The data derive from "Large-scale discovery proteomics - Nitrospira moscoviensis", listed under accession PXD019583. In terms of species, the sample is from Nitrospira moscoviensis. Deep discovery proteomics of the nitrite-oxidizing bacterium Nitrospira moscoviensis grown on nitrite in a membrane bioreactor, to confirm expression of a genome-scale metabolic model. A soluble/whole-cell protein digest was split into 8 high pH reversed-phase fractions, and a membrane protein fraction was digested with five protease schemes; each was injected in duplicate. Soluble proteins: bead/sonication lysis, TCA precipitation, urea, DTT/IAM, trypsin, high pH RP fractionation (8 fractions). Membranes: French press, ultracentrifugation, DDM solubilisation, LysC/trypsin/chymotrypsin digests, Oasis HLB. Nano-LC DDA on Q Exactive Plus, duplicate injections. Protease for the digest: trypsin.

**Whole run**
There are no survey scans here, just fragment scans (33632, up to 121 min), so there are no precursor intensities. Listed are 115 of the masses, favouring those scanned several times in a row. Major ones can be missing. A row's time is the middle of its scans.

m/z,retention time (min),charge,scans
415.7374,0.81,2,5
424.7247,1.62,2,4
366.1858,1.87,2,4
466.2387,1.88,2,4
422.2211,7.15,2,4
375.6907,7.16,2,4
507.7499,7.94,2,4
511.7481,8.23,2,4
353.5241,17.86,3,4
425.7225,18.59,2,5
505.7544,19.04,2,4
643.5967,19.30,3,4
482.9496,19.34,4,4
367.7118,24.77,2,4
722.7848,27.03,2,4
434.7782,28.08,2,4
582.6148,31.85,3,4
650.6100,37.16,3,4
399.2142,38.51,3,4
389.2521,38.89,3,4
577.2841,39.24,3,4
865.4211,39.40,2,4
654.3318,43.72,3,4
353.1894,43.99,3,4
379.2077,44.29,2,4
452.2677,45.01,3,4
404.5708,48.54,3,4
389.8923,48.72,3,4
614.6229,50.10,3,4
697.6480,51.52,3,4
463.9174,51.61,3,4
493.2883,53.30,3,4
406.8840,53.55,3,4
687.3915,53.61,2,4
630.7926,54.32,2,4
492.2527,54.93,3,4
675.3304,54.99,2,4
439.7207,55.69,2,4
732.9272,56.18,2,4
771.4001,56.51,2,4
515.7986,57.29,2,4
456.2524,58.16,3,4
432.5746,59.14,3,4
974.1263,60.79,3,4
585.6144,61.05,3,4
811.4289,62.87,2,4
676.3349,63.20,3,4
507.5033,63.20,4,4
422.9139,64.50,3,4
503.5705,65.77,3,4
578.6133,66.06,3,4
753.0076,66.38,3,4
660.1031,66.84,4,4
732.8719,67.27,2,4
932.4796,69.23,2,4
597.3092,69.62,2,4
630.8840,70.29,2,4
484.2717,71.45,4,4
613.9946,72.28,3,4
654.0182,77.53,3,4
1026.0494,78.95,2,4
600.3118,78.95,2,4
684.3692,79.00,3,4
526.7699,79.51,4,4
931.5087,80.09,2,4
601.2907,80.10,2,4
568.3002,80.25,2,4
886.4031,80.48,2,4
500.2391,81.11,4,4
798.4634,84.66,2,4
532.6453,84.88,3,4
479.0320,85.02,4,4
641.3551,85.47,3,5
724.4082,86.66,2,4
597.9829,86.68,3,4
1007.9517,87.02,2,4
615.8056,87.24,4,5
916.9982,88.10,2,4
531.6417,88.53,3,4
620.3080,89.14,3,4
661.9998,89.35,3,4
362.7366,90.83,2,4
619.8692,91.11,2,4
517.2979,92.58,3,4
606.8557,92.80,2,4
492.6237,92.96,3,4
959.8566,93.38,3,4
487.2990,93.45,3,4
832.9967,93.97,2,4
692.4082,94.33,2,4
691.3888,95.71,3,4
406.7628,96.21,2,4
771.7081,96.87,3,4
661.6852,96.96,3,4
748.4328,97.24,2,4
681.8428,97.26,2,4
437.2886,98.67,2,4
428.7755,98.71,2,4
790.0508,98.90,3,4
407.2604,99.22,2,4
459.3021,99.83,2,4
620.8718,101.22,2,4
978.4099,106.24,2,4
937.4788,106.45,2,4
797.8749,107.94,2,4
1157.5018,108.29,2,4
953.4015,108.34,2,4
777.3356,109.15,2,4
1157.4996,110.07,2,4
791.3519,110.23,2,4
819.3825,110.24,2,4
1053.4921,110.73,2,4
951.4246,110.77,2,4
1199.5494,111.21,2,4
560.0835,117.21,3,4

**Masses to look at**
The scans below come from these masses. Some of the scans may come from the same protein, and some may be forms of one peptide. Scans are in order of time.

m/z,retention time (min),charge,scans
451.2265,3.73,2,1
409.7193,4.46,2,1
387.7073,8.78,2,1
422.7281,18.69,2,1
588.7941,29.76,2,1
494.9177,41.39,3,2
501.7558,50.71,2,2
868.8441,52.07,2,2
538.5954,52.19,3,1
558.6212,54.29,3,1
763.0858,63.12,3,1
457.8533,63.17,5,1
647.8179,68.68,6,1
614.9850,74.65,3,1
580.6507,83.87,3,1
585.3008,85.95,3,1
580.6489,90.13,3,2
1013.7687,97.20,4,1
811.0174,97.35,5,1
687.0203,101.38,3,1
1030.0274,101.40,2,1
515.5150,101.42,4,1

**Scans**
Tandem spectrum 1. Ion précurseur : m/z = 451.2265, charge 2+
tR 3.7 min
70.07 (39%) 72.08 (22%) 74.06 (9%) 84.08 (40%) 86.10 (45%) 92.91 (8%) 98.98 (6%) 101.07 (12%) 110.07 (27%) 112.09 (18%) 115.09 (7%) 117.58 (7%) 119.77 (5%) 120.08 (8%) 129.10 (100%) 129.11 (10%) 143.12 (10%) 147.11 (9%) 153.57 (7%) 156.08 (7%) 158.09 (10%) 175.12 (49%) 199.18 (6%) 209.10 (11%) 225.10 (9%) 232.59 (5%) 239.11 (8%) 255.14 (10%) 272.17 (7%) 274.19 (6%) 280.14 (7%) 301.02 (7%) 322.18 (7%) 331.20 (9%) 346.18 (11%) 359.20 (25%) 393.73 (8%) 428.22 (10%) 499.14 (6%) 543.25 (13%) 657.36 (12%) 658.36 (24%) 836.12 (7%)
Top hit: DRGVDPSR
Estimated probability: 85%
Ion assignments: [(70.07, "immonium P"), (72.08, "immonium V"), (112.09, "immonium R-NH3"), (158.09, "y1-NH3"), (175.12, "y1"), (359.20, "y3"), (428.22, "b4"), (543.25, "b5")]

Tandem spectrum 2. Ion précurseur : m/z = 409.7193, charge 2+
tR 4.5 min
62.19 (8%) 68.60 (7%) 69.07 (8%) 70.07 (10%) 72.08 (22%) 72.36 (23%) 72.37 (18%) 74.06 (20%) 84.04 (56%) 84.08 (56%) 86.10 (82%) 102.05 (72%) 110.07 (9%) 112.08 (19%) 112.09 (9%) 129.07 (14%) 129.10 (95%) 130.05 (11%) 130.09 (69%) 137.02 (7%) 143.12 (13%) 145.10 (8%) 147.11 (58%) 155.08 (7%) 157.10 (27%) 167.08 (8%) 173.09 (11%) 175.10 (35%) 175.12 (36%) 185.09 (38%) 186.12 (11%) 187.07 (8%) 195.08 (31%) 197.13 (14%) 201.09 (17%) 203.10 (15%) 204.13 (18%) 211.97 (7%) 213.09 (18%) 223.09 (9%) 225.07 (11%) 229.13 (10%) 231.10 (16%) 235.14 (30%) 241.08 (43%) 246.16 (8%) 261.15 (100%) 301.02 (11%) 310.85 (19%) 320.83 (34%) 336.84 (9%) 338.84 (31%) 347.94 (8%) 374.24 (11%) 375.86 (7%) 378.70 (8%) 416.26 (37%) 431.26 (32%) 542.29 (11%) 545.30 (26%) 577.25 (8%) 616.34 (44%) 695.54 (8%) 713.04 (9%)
Top hit: TTAEAVAR
Estimated probability: 99%
Ion assignments: [(72.08, "immonium V"), (74.06, "a1"), (84.04, "immonium E-H2O"), (102.05, "immonium E"), (112.09, "immonium R-NH3"), (175.10, "a2"), (175.12, "y1"), (185.09, "b2-H2O"), (203.10, "b2"), (229.13, "y2-NH3"), (246.16, "y2"), (416.26, "y4"), (545.30, "y5"), (616.34, "y6")]

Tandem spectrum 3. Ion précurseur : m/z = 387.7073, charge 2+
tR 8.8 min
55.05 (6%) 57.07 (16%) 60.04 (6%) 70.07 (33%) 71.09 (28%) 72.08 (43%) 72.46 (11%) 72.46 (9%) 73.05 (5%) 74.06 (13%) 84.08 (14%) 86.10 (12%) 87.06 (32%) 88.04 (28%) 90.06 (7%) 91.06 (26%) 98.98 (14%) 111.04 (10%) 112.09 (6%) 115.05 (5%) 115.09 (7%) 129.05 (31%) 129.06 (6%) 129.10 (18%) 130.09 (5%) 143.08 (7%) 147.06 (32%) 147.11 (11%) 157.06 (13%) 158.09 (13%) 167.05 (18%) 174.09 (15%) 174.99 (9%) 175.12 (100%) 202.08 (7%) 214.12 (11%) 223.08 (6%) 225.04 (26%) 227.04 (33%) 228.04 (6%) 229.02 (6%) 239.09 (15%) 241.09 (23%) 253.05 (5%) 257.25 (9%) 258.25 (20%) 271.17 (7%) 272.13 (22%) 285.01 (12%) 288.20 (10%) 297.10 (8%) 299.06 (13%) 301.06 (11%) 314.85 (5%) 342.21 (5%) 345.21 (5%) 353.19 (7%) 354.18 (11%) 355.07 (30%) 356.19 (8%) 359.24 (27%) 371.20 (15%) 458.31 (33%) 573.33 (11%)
Top hit: NSDVAIR
Estimated probability: 99%
Ion assignments: [(60.04, "immonium S"), (72.08, "immonium V"), (86.10, "immonium L/I"), (87.06, "a1"), (88.04, "immonium D"), (112.09, "immonium R-NH3"), (158.09, "y1-NH3"), (174.09, "a2"), (175.12, "y1"), (202.08, "b2"), (271.17, "y2-NH3"), (288.20, "y2"), (342.21, "y3-NH3"), (359.24, "y3"), (458.31, "y4"), (573.33, "y5")]

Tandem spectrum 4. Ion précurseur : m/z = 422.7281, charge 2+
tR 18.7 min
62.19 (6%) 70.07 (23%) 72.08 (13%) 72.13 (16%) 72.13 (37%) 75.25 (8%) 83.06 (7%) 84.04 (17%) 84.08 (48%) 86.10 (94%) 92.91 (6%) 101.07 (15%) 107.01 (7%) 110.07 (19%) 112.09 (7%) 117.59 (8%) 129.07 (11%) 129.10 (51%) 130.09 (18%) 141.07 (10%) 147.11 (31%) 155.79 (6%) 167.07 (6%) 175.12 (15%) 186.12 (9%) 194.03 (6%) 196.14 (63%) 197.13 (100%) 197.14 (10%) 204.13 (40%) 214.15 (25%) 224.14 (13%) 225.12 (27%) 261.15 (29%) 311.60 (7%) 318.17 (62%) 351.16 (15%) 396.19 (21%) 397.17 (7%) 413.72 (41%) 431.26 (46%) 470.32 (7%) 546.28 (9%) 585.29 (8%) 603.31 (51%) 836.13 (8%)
Top hit: QLGDLGGGK
Estimated probability: 99%
Ion assignments: [(84.04, "immonium Q-NH3"), (84.08, "immonium K-NH3"), (86.10, "immonium L/I"), (101.07, "a1"), (129.10, "y1-H2O"), (130.09, "y1-NH3"), (147.11, "y1"), (186.12, "y2-H2O"), (204.13, "y2"), (214.15, "a2"), (224.14, "b2-H2O"), (225.12, "b2-NH3"), (261.15, "y3"), (318.17, "y4"), (396.19, "b4-H2O"), (397.17, "b4-NH3"), (413.72, "parent-H2O 2+"), (431.26, "y5"), (546.28, "y6"), (585.29, "y7-H2O"), (603.31, "y7")]

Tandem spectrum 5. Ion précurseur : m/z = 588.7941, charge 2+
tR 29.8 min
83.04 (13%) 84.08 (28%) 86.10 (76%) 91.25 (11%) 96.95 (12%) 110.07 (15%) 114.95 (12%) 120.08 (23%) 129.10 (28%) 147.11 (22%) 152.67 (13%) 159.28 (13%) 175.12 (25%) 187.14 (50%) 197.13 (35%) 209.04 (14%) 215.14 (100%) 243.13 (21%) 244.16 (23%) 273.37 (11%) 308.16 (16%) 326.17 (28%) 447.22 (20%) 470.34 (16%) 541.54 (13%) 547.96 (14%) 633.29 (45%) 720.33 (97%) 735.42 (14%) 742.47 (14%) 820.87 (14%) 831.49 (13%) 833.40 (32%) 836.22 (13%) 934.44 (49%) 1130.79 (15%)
Top hit: EITLSGETGNR
Estimated probability: 99%
Ion assignments: [(86.10, "immonium L/I"), (175.12, "y1"), (215.14, "a2"), (243.13, "b2"), (326.17, "b3-H2O"), (447.22, "y4"), (633.29, "y6"), (720.33, "y7"), (833.40, "y8"), (934.44, "y9")]

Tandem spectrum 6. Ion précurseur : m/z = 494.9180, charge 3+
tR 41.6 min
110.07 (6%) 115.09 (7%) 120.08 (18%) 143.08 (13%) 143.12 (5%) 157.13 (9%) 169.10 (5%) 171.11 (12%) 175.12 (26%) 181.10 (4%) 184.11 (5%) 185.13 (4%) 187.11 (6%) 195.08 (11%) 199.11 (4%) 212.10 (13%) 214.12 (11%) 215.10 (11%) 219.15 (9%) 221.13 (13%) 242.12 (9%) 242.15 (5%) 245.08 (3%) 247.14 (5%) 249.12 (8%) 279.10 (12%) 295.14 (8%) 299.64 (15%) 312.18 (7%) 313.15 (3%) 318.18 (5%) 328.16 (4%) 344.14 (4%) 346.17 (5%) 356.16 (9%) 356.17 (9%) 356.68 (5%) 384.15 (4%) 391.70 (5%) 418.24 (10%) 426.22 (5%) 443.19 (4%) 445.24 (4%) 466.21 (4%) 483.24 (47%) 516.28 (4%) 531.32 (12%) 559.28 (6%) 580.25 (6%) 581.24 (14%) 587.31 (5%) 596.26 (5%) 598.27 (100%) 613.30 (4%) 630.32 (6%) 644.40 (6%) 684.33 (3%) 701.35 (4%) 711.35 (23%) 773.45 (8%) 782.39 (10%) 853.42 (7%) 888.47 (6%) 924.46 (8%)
Top hit: unknown

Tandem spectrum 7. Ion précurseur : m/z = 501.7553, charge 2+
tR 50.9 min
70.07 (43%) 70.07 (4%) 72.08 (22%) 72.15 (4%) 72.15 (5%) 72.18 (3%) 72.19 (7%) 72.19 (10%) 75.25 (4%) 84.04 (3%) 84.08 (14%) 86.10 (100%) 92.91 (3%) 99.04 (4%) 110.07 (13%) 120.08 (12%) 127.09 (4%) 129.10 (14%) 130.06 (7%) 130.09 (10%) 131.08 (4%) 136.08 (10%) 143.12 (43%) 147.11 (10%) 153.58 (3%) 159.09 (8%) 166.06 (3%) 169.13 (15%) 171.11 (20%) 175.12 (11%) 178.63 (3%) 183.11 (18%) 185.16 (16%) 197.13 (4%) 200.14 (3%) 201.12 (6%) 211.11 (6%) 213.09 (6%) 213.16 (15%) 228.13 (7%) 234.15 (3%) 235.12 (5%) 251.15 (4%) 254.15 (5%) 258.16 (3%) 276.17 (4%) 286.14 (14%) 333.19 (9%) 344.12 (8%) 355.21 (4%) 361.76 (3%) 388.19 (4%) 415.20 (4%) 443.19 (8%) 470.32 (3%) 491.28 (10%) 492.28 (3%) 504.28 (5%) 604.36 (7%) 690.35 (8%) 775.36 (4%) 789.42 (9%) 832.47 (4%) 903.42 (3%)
Top hit: unassigned

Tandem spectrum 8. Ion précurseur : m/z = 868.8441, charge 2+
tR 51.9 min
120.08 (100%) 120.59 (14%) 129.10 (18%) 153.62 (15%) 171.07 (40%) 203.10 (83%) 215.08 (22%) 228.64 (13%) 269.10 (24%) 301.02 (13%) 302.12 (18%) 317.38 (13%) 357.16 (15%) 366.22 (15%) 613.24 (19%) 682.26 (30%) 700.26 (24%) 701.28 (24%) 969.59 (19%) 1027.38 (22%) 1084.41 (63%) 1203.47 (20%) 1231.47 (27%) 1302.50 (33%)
Top hit: HMSQESPDDGFAMTSP
Estimated probability: 99%
Ion assignments: [(120.08, "immonium F"), (203.10, "y2"), (269.10, "b2"), (613.24, "b5"), (682.26, "b6-H2O"), (700.26, "b6"), (1027.38, "b9"), (1084.41, "b10"), (1203.47, "a11"), (1231.47, "b11"), (1302.50, "b12")]

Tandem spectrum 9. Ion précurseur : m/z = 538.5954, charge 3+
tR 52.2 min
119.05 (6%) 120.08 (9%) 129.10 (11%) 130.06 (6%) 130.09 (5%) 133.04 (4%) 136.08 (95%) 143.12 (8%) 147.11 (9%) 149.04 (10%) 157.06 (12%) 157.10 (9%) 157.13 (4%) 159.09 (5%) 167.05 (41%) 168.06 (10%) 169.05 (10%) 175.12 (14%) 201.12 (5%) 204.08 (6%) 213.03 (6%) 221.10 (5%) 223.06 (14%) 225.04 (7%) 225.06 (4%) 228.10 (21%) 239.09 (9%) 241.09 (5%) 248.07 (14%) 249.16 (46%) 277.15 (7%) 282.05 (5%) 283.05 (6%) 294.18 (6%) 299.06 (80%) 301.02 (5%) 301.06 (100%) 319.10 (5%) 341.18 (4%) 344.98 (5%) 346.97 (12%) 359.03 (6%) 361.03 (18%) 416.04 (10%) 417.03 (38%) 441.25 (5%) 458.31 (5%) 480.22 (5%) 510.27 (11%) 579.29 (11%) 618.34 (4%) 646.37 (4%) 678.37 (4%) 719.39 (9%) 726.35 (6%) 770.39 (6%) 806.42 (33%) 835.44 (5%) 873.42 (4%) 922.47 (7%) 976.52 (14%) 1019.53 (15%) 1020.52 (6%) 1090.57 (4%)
Top hit: YLSC[Carbamidomethyl]APSSAHVFFK
Estimated probability: 99%
Ion assignments: [(120.08, "immonium F"), (129.10, "y1-H2O"), (130.09, "y1-NH3"), (133.04, "immonium C(cam)"), (136.08, "immonium Y"), (147.11, "y1"), (249.16, "a2"), (277.15, "b2"), (294.18, "y2"), (319.10, "int SC[Carbamidomethyl]A"), (441.25, "y3"), (480.22, "int PSSAH"), (510.27, "y9 2+"), (579.29, "int PSSAHV"), (835.44, "y7"), (922.47, "y8"), (1019.53, "y9"), (1090.57, "y10")]

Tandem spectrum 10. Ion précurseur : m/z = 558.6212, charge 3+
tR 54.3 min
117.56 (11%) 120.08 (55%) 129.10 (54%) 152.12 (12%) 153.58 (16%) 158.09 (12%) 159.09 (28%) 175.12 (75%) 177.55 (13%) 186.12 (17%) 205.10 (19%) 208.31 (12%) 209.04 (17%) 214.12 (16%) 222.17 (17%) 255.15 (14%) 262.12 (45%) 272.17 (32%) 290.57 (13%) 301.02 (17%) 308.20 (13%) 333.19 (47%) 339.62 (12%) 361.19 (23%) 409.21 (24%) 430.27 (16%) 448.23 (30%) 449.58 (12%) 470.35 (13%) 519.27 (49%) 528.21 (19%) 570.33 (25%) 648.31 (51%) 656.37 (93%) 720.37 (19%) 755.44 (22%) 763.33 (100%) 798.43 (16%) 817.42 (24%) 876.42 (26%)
Top hit: VNKLDVEIDEAC[Carbamidomethyl]LR
Estimated probability: 99%
Ion assignments: [(158.09, "y1-NH3"), (175.12, "y1"), (186.12, "a2"), (214.12, "b2"), (448.23, "y3"), (519.27, "y4"), (570.33, "b5"), (648.31, "y5"), (763.33, "y6"), (798.43, "b7"), (876.42, "y7")]

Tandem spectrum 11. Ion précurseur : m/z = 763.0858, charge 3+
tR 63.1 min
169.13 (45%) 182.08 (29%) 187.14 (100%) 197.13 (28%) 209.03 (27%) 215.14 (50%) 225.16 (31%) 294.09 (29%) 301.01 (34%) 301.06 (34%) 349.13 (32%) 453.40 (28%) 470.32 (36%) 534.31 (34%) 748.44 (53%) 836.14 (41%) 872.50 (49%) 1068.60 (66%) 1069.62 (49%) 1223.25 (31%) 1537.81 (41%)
Top hit: TLSPLHVPSGPMPVFAEHLKK isolated at M+2
Estimated probability: 60%
Ion assignments: [(187.14, "a2"), (197.13, "b2-H2O"), (215.14, "b2"), (748.44, "b7"), (872.50, "y7"), (1068.60, "y9"), (1537.81, "y14")]

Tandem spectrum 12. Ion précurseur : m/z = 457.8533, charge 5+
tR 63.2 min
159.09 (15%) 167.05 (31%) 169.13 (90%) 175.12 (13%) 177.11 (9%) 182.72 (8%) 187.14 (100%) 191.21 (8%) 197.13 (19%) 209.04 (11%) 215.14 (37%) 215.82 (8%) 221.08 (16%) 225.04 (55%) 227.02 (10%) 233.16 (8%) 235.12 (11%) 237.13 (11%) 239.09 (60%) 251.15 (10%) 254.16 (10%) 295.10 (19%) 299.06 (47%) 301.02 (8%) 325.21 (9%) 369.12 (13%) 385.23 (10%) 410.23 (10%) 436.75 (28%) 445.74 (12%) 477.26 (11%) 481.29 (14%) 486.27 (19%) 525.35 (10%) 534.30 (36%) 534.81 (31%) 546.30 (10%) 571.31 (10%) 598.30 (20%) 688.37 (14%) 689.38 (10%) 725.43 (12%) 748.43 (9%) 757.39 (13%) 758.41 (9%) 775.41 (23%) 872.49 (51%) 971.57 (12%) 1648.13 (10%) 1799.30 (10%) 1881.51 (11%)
Top hit: TLSPLHVPSGPMPVFAEHLKK
Estimated probability: 90%
Ion assignments: [(187.14, "a2"), (197.13, "b2-H2O"), (215.14, "b2"), (436.75, "y7 2+"), (486.27, "b10-H2O 2+"), (525.35, "y4"), (534.81, "y9 2+"), (546.30, "y15 3+"), (725.43, "y6"), (748.43, "b7"), (872.49, "y7"), (971.57, "y8")]

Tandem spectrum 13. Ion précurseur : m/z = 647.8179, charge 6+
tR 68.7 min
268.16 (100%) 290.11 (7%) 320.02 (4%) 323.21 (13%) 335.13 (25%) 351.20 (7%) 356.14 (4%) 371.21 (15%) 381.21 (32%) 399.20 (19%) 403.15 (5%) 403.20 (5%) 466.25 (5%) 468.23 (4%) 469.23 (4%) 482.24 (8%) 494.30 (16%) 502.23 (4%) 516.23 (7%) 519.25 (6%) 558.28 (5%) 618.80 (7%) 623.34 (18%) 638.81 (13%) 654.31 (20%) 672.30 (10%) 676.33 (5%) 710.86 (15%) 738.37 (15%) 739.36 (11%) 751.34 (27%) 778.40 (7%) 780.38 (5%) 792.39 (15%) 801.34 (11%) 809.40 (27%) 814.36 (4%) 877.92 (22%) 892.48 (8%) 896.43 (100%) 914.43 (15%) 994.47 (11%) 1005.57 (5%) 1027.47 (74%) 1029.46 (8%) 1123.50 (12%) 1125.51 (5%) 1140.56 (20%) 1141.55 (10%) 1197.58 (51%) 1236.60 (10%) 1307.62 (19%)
Top hit: no reliable match
A peptide near this m/z would explain some peaks: SVGNYIALEDKPGDMFGK, 3+, precursor 647.65. Ions: y3 351.20, y4 482.24, y9 994.47, y10 1123.50, y11 1236.60, y12 1307.62

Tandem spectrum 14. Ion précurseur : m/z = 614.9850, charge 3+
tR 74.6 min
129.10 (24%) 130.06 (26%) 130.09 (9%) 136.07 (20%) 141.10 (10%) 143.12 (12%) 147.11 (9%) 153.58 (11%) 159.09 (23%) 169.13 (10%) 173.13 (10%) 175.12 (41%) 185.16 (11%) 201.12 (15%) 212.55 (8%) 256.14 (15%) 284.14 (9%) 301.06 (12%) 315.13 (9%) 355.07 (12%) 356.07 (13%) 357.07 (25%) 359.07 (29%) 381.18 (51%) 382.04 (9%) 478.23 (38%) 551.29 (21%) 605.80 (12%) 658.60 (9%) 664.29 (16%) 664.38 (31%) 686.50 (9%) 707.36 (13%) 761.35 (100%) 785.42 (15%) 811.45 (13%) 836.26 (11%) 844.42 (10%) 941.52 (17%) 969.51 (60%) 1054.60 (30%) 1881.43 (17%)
Top hit: RPAPELFTGIPWSTDR
Estimated probability: 90%
Ion assignments: [(159.09, "immonium W"), (175.12, "y1"), (381.18, "y6 2+"), (478.23, "y4"), (551.29, "b5"), (664.38, "b6"), (761.35, "y6"), (811.45, "b7"), (941.52, "a9"), (969.51, "b9")]

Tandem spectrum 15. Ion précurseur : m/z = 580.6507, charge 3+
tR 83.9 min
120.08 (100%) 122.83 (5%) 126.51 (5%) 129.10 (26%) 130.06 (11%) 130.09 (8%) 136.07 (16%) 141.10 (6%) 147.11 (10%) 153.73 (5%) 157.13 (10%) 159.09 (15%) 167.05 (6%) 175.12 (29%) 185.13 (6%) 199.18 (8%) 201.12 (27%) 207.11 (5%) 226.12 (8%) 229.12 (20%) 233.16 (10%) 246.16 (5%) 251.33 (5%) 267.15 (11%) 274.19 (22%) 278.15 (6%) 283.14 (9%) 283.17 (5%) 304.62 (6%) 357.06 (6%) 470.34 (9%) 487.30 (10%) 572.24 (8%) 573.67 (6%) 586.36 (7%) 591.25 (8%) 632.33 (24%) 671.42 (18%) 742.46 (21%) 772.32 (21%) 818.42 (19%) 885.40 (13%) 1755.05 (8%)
Top hit: RDGQDAEIIAAIQALR
Estimated probability: 90%
Ion assignments: [(175.12, "y1"), (487.30, "y4"), (572.24, "b5"), (671.42, "y6"), (742.46, "y7"), (772.32, "b7"), (885.40, "b8")]

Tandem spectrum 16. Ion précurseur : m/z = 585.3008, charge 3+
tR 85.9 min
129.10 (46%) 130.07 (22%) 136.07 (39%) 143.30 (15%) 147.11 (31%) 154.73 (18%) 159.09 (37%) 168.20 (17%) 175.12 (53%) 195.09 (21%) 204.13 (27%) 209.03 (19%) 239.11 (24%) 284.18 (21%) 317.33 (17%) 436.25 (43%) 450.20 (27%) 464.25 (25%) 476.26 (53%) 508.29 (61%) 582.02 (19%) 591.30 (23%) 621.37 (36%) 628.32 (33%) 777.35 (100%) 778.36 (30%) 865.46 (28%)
Top hit: HGVTLIDQIGEDIGMR
Estimated probability: 90%
Ion assignments: [(175.12, "y1"), (195.09, "b2"), (476.26, "y4"), (508.29, "b5"), (591.30, "y5"), (621.37, "b6"), (777.35, "y7")]

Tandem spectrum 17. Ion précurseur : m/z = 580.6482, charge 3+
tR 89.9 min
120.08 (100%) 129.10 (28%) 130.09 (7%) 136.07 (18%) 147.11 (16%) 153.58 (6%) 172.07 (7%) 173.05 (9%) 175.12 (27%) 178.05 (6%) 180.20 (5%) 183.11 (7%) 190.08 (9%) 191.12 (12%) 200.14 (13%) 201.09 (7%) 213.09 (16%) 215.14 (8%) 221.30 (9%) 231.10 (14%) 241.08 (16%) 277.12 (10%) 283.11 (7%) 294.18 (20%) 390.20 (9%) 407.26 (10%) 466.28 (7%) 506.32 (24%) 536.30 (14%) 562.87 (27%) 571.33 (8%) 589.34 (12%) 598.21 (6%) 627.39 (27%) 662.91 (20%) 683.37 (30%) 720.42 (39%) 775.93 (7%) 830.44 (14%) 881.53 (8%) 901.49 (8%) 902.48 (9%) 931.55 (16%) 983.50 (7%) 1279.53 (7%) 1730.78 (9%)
Top hit: DGQDAEIIAAIQALRR
Estimated probability: 90%
Ion assignments: [(173.05, "b2"), (175.12, "y1"), (283.11, "b3-H2O"), (506.32, "y9 2+"), (562.87, "y10 2+"), (598.21, "b6-H2O"), (627.39, "y11 2+"), (662.91, "y12 2+"), (720.42, "y13 2+"), (775.93, "y14-NH3 2+"), (881.53, "y8-NH3")]
Another precursor seems to contribute: EEAFFELFK, 2+, precursor 580.29. Ions: y1 147.11, y2 294.18, y3 407.26, y4 536.30, y5 683.37, y6 830.44

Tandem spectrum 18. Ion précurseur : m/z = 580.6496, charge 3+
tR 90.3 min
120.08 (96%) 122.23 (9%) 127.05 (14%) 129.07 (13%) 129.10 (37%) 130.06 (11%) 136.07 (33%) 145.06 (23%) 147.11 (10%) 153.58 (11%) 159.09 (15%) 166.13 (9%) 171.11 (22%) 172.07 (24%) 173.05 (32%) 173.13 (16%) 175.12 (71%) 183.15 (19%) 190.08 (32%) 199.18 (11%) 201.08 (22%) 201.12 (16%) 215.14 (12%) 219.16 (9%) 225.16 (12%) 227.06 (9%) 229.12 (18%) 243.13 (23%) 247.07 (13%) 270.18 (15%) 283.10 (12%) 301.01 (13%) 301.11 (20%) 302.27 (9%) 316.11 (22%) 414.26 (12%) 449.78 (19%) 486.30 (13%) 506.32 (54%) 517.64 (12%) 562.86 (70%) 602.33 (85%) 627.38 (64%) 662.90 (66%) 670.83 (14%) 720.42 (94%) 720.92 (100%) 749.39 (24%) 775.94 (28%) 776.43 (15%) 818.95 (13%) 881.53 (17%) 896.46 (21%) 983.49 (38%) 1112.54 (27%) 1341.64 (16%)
The same precursor as scan 17 and at about the same time. Recurring here: scan 17's b2, y1, y9 2+, y10 2+, y11 2+, y12 2+ and y13 2+.
Top hit: DGQDAEIIAAIQALRR
Estimated probability: 99%
Ion assignments: [(145.06, "a2"), (173.05, "b2"), (175.12, "y1"), (283.10, "b3-H2O"), (301.11, "b3"), (316.11, "int DAE"), (414.26, "y7 2+"), (449.78, "y8 2+"), (506.32, "y9 2+"), (562.86, "y10 2+"), (627.38, "y11 2+"), (662.90, "y12 2+"), (720.42, "y13 2+"), (720.92, "y13 2+ isotope"), (881.53, "y8-NH3")]
Another precursor seems to contribute: IGVMDLESFFPSKDR, 3+, precursor 580.96. Ions: b2 171.11, b3 270.18, y5 602.33, y6 749.39, y7 896.46, y8 983.49, y9 1112.54

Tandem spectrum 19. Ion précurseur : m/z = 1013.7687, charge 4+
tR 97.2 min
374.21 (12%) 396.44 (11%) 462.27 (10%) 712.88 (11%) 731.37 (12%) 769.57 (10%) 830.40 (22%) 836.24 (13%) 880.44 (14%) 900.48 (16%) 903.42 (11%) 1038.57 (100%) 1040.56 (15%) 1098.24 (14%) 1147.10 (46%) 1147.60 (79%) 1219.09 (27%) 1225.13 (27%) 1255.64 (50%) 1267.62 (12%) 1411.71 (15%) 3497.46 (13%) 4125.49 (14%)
Top hit: GFANLEQHIANAQAHGVPAVVAVNAFRDDPPAELAWVR isolated at M+1
Estimated probability: 45%
Other contenders: GFAN[Deamidated]LEQHIANAQAHGVPAVVAVNAFRDDPPAELAWVR - 5%
The extra dalton could be deamidation or an isotope peak.
Ion assignments (first sequence): [(712.88, "y12 2+"), (830.40, "b16 2+"), (1038.57, "y9"), (1147.10, "y21 2+"), (1147.60, "y21 2+ isotope"), (1225.13, "y23 2+")]

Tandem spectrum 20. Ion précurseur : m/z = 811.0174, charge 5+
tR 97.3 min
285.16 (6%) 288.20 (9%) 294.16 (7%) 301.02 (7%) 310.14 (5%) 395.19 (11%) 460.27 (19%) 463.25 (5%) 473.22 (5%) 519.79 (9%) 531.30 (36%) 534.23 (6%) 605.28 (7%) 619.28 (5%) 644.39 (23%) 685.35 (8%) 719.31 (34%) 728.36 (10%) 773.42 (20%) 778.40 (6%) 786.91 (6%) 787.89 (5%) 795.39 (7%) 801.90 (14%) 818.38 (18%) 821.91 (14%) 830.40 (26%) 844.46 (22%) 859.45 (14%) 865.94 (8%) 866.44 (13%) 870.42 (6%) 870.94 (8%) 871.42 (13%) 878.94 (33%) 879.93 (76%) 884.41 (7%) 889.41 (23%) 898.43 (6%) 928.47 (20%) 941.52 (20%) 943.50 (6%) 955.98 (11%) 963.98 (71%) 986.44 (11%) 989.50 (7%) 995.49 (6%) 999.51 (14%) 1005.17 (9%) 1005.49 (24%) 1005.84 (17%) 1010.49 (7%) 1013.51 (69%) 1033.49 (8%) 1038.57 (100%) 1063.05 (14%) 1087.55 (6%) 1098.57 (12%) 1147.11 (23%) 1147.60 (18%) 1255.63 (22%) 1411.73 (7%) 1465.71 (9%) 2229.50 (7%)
Top hit: GFANLEQHIANAQAHGVPAVVAVNAFRDDPPAELAWVR
Estimated probability: 99%
Ion assignments: [(285.16, "int AVN"), (294.16, "int HGV"), (310.14, "int DPP"), (395.19, "int PPAE"), (460.27, "y3"), (519.79, "y9 2+"), (531.30, "y4"), (534.23, "int FRDD"), (644.39, "y5"), (773.42, "y6"), (801.90, "b15 2+"), (821.91, "y14 2+"), (830.40, "b16 2+"), (844.46, "y7"), (870.42, "y15-NH3 2+"), (870.94, "b17-H2O 2+"), (871.42, "b17-NH3 2+"), (878.94, "y15 2+"), (879.93, "b17 2+"), (928.47, "b18 2+"), (941.52, "y8"), (963.98, "b19 2+"), (1005.17, "b29 3+"), (1005.49, "b29 3+ isotope"), (1010.49, "b9"), (1013.51, "b20 2+"), (1038.57, "y9"), (1063.05, "b21 2+"), (1098.57, "b22 2+"), (1147.11, "y21 2+"), (1465.71, "b14")]

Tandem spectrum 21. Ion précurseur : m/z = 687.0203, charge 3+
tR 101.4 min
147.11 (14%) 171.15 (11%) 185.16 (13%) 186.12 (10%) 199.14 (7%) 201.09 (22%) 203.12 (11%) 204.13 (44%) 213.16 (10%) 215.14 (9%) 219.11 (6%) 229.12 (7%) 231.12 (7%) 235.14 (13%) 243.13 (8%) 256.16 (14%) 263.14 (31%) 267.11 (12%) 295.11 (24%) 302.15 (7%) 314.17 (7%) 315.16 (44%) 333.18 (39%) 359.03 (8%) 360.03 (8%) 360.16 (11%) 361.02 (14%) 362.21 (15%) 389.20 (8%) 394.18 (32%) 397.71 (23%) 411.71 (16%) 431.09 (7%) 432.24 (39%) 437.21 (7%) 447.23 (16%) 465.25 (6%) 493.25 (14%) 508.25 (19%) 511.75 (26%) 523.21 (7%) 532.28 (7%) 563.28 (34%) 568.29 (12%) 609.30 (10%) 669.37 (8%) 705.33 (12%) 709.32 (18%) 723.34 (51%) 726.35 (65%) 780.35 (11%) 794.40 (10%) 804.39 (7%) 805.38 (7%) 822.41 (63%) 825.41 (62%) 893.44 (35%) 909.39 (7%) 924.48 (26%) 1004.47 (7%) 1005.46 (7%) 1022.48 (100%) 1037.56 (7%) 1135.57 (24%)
Top hit: IADHATNVAELVVYMVEGK
Estimated probability: 99%
Ion assignments: [(147.11, "y1"), (171.15, "int VV-CO"), (185.16, "int LV-CO"), (186.12, "y2-H2O"), (199.14, "int VV"), (201.09, "int AE"), (203.12, "int MV-CO"), (204.13, "y2"), (213.16, "int LV"), (215.14, "int EL-CO"), (219.11, "b4 2+"), (229.12, "int VE"), (231.12, "int MV"), (235.14, "int VY-CO"), (243.13, "int EL"), (263.14, "int VY"), (267.11, "int YM-CO"), (295.11, "int YM"), (314.17, "int AEL"), (315.16, "y3-H2O"), (333.18, "y3"), (360.16, "int MVE"), (362.21, "int VVY"), (394.18, "int VYM"), (411.71, "b8 2+"), (432.24, "y4"), (437.21, "b4"), (447.23, "b9 2+"), (493.25, "int VVYM"), (508.25, "b5"), (511.75, "b10 2+"), (563.28, "y5"), (568.29, "b11 2+"), (609.30, "b6"), (705.33, "b7-H2O"), (709.32, "y6-NH3"), (723.34, "b7"), (726.35, "y6"), (804.39, "b8-H2O"), (805.38, "b8-NH3"), (822.41, "b8"), (825.41, "y7"), (893.44, "b9"), (924.48, "y8"), (1004.47, "b10-H2O"), (1005.46, "b10-NH3"), (1022.48, "b10"), (1037.56, "y9"), (1135.57, "b11")]

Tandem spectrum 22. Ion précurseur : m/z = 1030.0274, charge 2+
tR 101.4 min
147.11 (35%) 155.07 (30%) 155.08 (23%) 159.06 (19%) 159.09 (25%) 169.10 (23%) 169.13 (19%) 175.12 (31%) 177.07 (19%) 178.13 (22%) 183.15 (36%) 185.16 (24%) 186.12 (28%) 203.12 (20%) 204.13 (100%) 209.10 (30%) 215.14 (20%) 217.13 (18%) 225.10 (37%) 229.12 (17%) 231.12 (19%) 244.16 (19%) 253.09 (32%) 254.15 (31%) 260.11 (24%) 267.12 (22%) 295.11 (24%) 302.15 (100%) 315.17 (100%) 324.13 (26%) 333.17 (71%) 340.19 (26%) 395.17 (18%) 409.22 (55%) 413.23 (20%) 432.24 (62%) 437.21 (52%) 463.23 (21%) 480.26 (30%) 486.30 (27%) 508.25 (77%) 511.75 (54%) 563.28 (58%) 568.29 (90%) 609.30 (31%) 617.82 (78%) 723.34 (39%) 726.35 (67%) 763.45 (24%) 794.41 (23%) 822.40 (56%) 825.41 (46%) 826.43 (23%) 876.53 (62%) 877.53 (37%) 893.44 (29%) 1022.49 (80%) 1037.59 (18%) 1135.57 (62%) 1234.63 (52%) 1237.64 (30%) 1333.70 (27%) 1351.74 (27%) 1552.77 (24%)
Same neutral mass as scan 21, at another charge and at about the same time. The peaks in common include scan 21's b11 2+, y1, y2, y3, y4, y5, y6 and y7.
Top hit: IADHATNVAELVVYMVEGK
Estimated probability: 99%
Ion assignments: [(147.11, "y1"), (186.12, "y2-H2O"), (203.12, "int MV-CO"), (204.13, "y2"), (209.10, "int HA"), (225.10, "int DH-CO"), (229.12, "int VE"), (231.12, "int MV"), (253.09, "int DH"), (267.12, "int YM-CO"), (295.11, "int YM"), (315.17, "y3-H2O"), (324.13, "int ADH"), (333.17, "y3"), (395.17, "int ADHA"), (409.22, "a4"), (413.23, "int VAEL"), (432.24, "y4"), (437.21, "b4"), (480.26, "a5"), (508.25, "b5"), (511.75, "b10 2+"), (563.28, "y5"), (568.29, "b11 2+"), (609.30, "b6"), (617.82, "b12 2+"), (723.34, "b7"), (726.35, "y6"), (794.41, "a8"), (822.40, "b8"), (825.41, "y7"), (893.44, "b9"), (1022.49, "b10"), (1135.57, "b11"), (1234.63, "b12"), (1237.64, "y11"), (1333.70, "b13")]

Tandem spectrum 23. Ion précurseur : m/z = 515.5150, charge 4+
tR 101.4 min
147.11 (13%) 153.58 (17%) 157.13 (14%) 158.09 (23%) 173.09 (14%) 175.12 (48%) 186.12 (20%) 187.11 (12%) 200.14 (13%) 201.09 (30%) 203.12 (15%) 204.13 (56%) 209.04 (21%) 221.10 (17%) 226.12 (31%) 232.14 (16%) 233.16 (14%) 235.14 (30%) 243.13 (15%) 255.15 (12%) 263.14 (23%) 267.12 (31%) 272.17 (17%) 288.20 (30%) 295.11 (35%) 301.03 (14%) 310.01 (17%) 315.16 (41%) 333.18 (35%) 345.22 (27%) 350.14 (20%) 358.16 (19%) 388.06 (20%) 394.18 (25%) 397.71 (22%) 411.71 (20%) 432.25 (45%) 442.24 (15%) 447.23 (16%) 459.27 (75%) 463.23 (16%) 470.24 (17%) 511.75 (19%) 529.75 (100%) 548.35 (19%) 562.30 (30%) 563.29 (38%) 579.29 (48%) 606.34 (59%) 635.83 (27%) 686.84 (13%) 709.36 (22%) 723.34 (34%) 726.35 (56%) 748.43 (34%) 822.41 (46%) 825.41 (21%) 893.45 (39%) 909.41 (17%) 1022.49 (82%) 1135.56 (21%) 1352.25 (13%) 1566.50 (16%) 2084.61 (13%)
The same neutral mass as scan 21, at another charge and at about the same time. Recurring here: that scan's b11, y1, y2, y3, y4, y5, y6 and y7.
Top hit: IADHATNVAELVVYMVEGK
Estimated probability: 99%
Ion assignments: [(147.11, "y1"), (157.13, "a2"), (186.12, "y2-H2O"), (187.11, "y2-NH3"), (204.13, "y2"), (315.16, "y3-H2O"), (333.18, "y3"), (394.18, "int VYM"), (411.71, "b8 2+"), (432.25, "y4"), (447.23, "b9 2+"), (511.75, "b10 2+"), (563.29, "y5"), (723.34, "b7"), (726.35, "y6"), (822.41, "b8"), (825.41, "y7"), (893.45, "b9"), (1022.49, "b10"), (1135.56, "b11")]

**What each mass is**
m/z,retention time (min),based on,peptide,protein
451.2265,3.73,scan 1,DRGVDPSR,Uncharacterized protein (A0A0K2GEC7)
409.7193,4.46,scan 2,TTAEAVAR,actP
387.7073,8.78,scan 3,NSDVAIR,phoU
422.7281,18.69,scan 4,QLGDLGGGK,Uncharacterized protein (A0A0K2G911)
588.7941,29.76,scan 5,EITLSGETGNR,fhs
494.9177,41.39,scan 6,unknown,-
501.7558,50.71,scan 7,unknown,-
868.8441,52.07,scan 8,HMSQESPDDGFAMTSP,phoU
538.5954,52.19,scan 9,YLSC[Carbamidomethyl]APSSAHVFFK,Glycosyltransferase (A0A0K2GIN6)
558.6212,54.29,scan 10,VNKLDVEIDEAC[Carbamidomethyl]LR,phoU
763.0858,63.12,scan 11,TLSPLHVPSGPMPVFAEHLKK isolated at M+2 (uncertain),"Uncharacterized protein (A0A0K2G911), if the peptide is right"
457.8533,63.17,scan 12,TLSPLHVPSGPMPVFAEHLKK,Uncharacterized protein (A0A0K2G911)
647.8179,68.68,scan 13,unknown,-
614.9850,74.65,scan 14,RPAPELFTGIPWSTDR,Glycosyltransferase (A0A0K2GIN6)
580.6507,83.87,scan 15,RDGQDAEIIAAIQALR,Uncharacterized protein (A0A0K2G911)
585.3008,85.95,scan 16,HGVTLIDQIGEDIGMR,Glycosyltransferase (A0A0K2GIN6)
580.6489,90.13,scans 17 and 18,DGQDAEIIAAIQALRR,Uncharacterized protein (A0A0K2G911)
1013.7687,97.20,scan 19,GFANLEQHIANAQAHGVPAVVAVNAFRDDPPAELAWVR isolated at M+1 (only a guess),"fhs, if the peptide is right"
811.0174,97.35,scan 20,GFANLEQHIANAQAHGVPAVVAVNAFRDDPPAELAWVR,fhs
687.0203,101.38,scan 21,IADHATNVAELVVYMVEGK,phoU
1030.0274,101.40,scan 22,IADHATNVAELVVYMVEGK,phoU
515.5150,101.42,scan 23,IADHATNVAELVVYMVEGK,phoU

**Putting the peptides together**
- Scans 3, 8, 10, 21, 22 and 23: 4 peptides of Phosphate-specific transport system accessory protein PhoU (phoU, A0A0K2GJG8). These scans cover residues 38-44, 52-65, 193-211 and 215-230 of its 230 residues.
- Scans 4, 12, 15, 17 and 18: 4 peptides of Uncharacterized protein (NITMOv2_0666, A0A0K2G911). These scans cover residues 70-78 and 98-135 of its 232 residues. Scan 11 may belong here too.
- Scans 5 and 20: 2 peptides of Formate--tetrahydrofolate ligase (fhs, A0A0K2GHY3). These scans cover residues 175-185 and 359-396 of its 560 residues. Scan 19 may belong here too.
- Scans 9, 14 and 16: 3 peptides of Glycosyltransferase (NITMOv2_4084, A0A0K2GIN6). These scans cover residues 70-83, 89-104 and 164-179 of its 250 residues.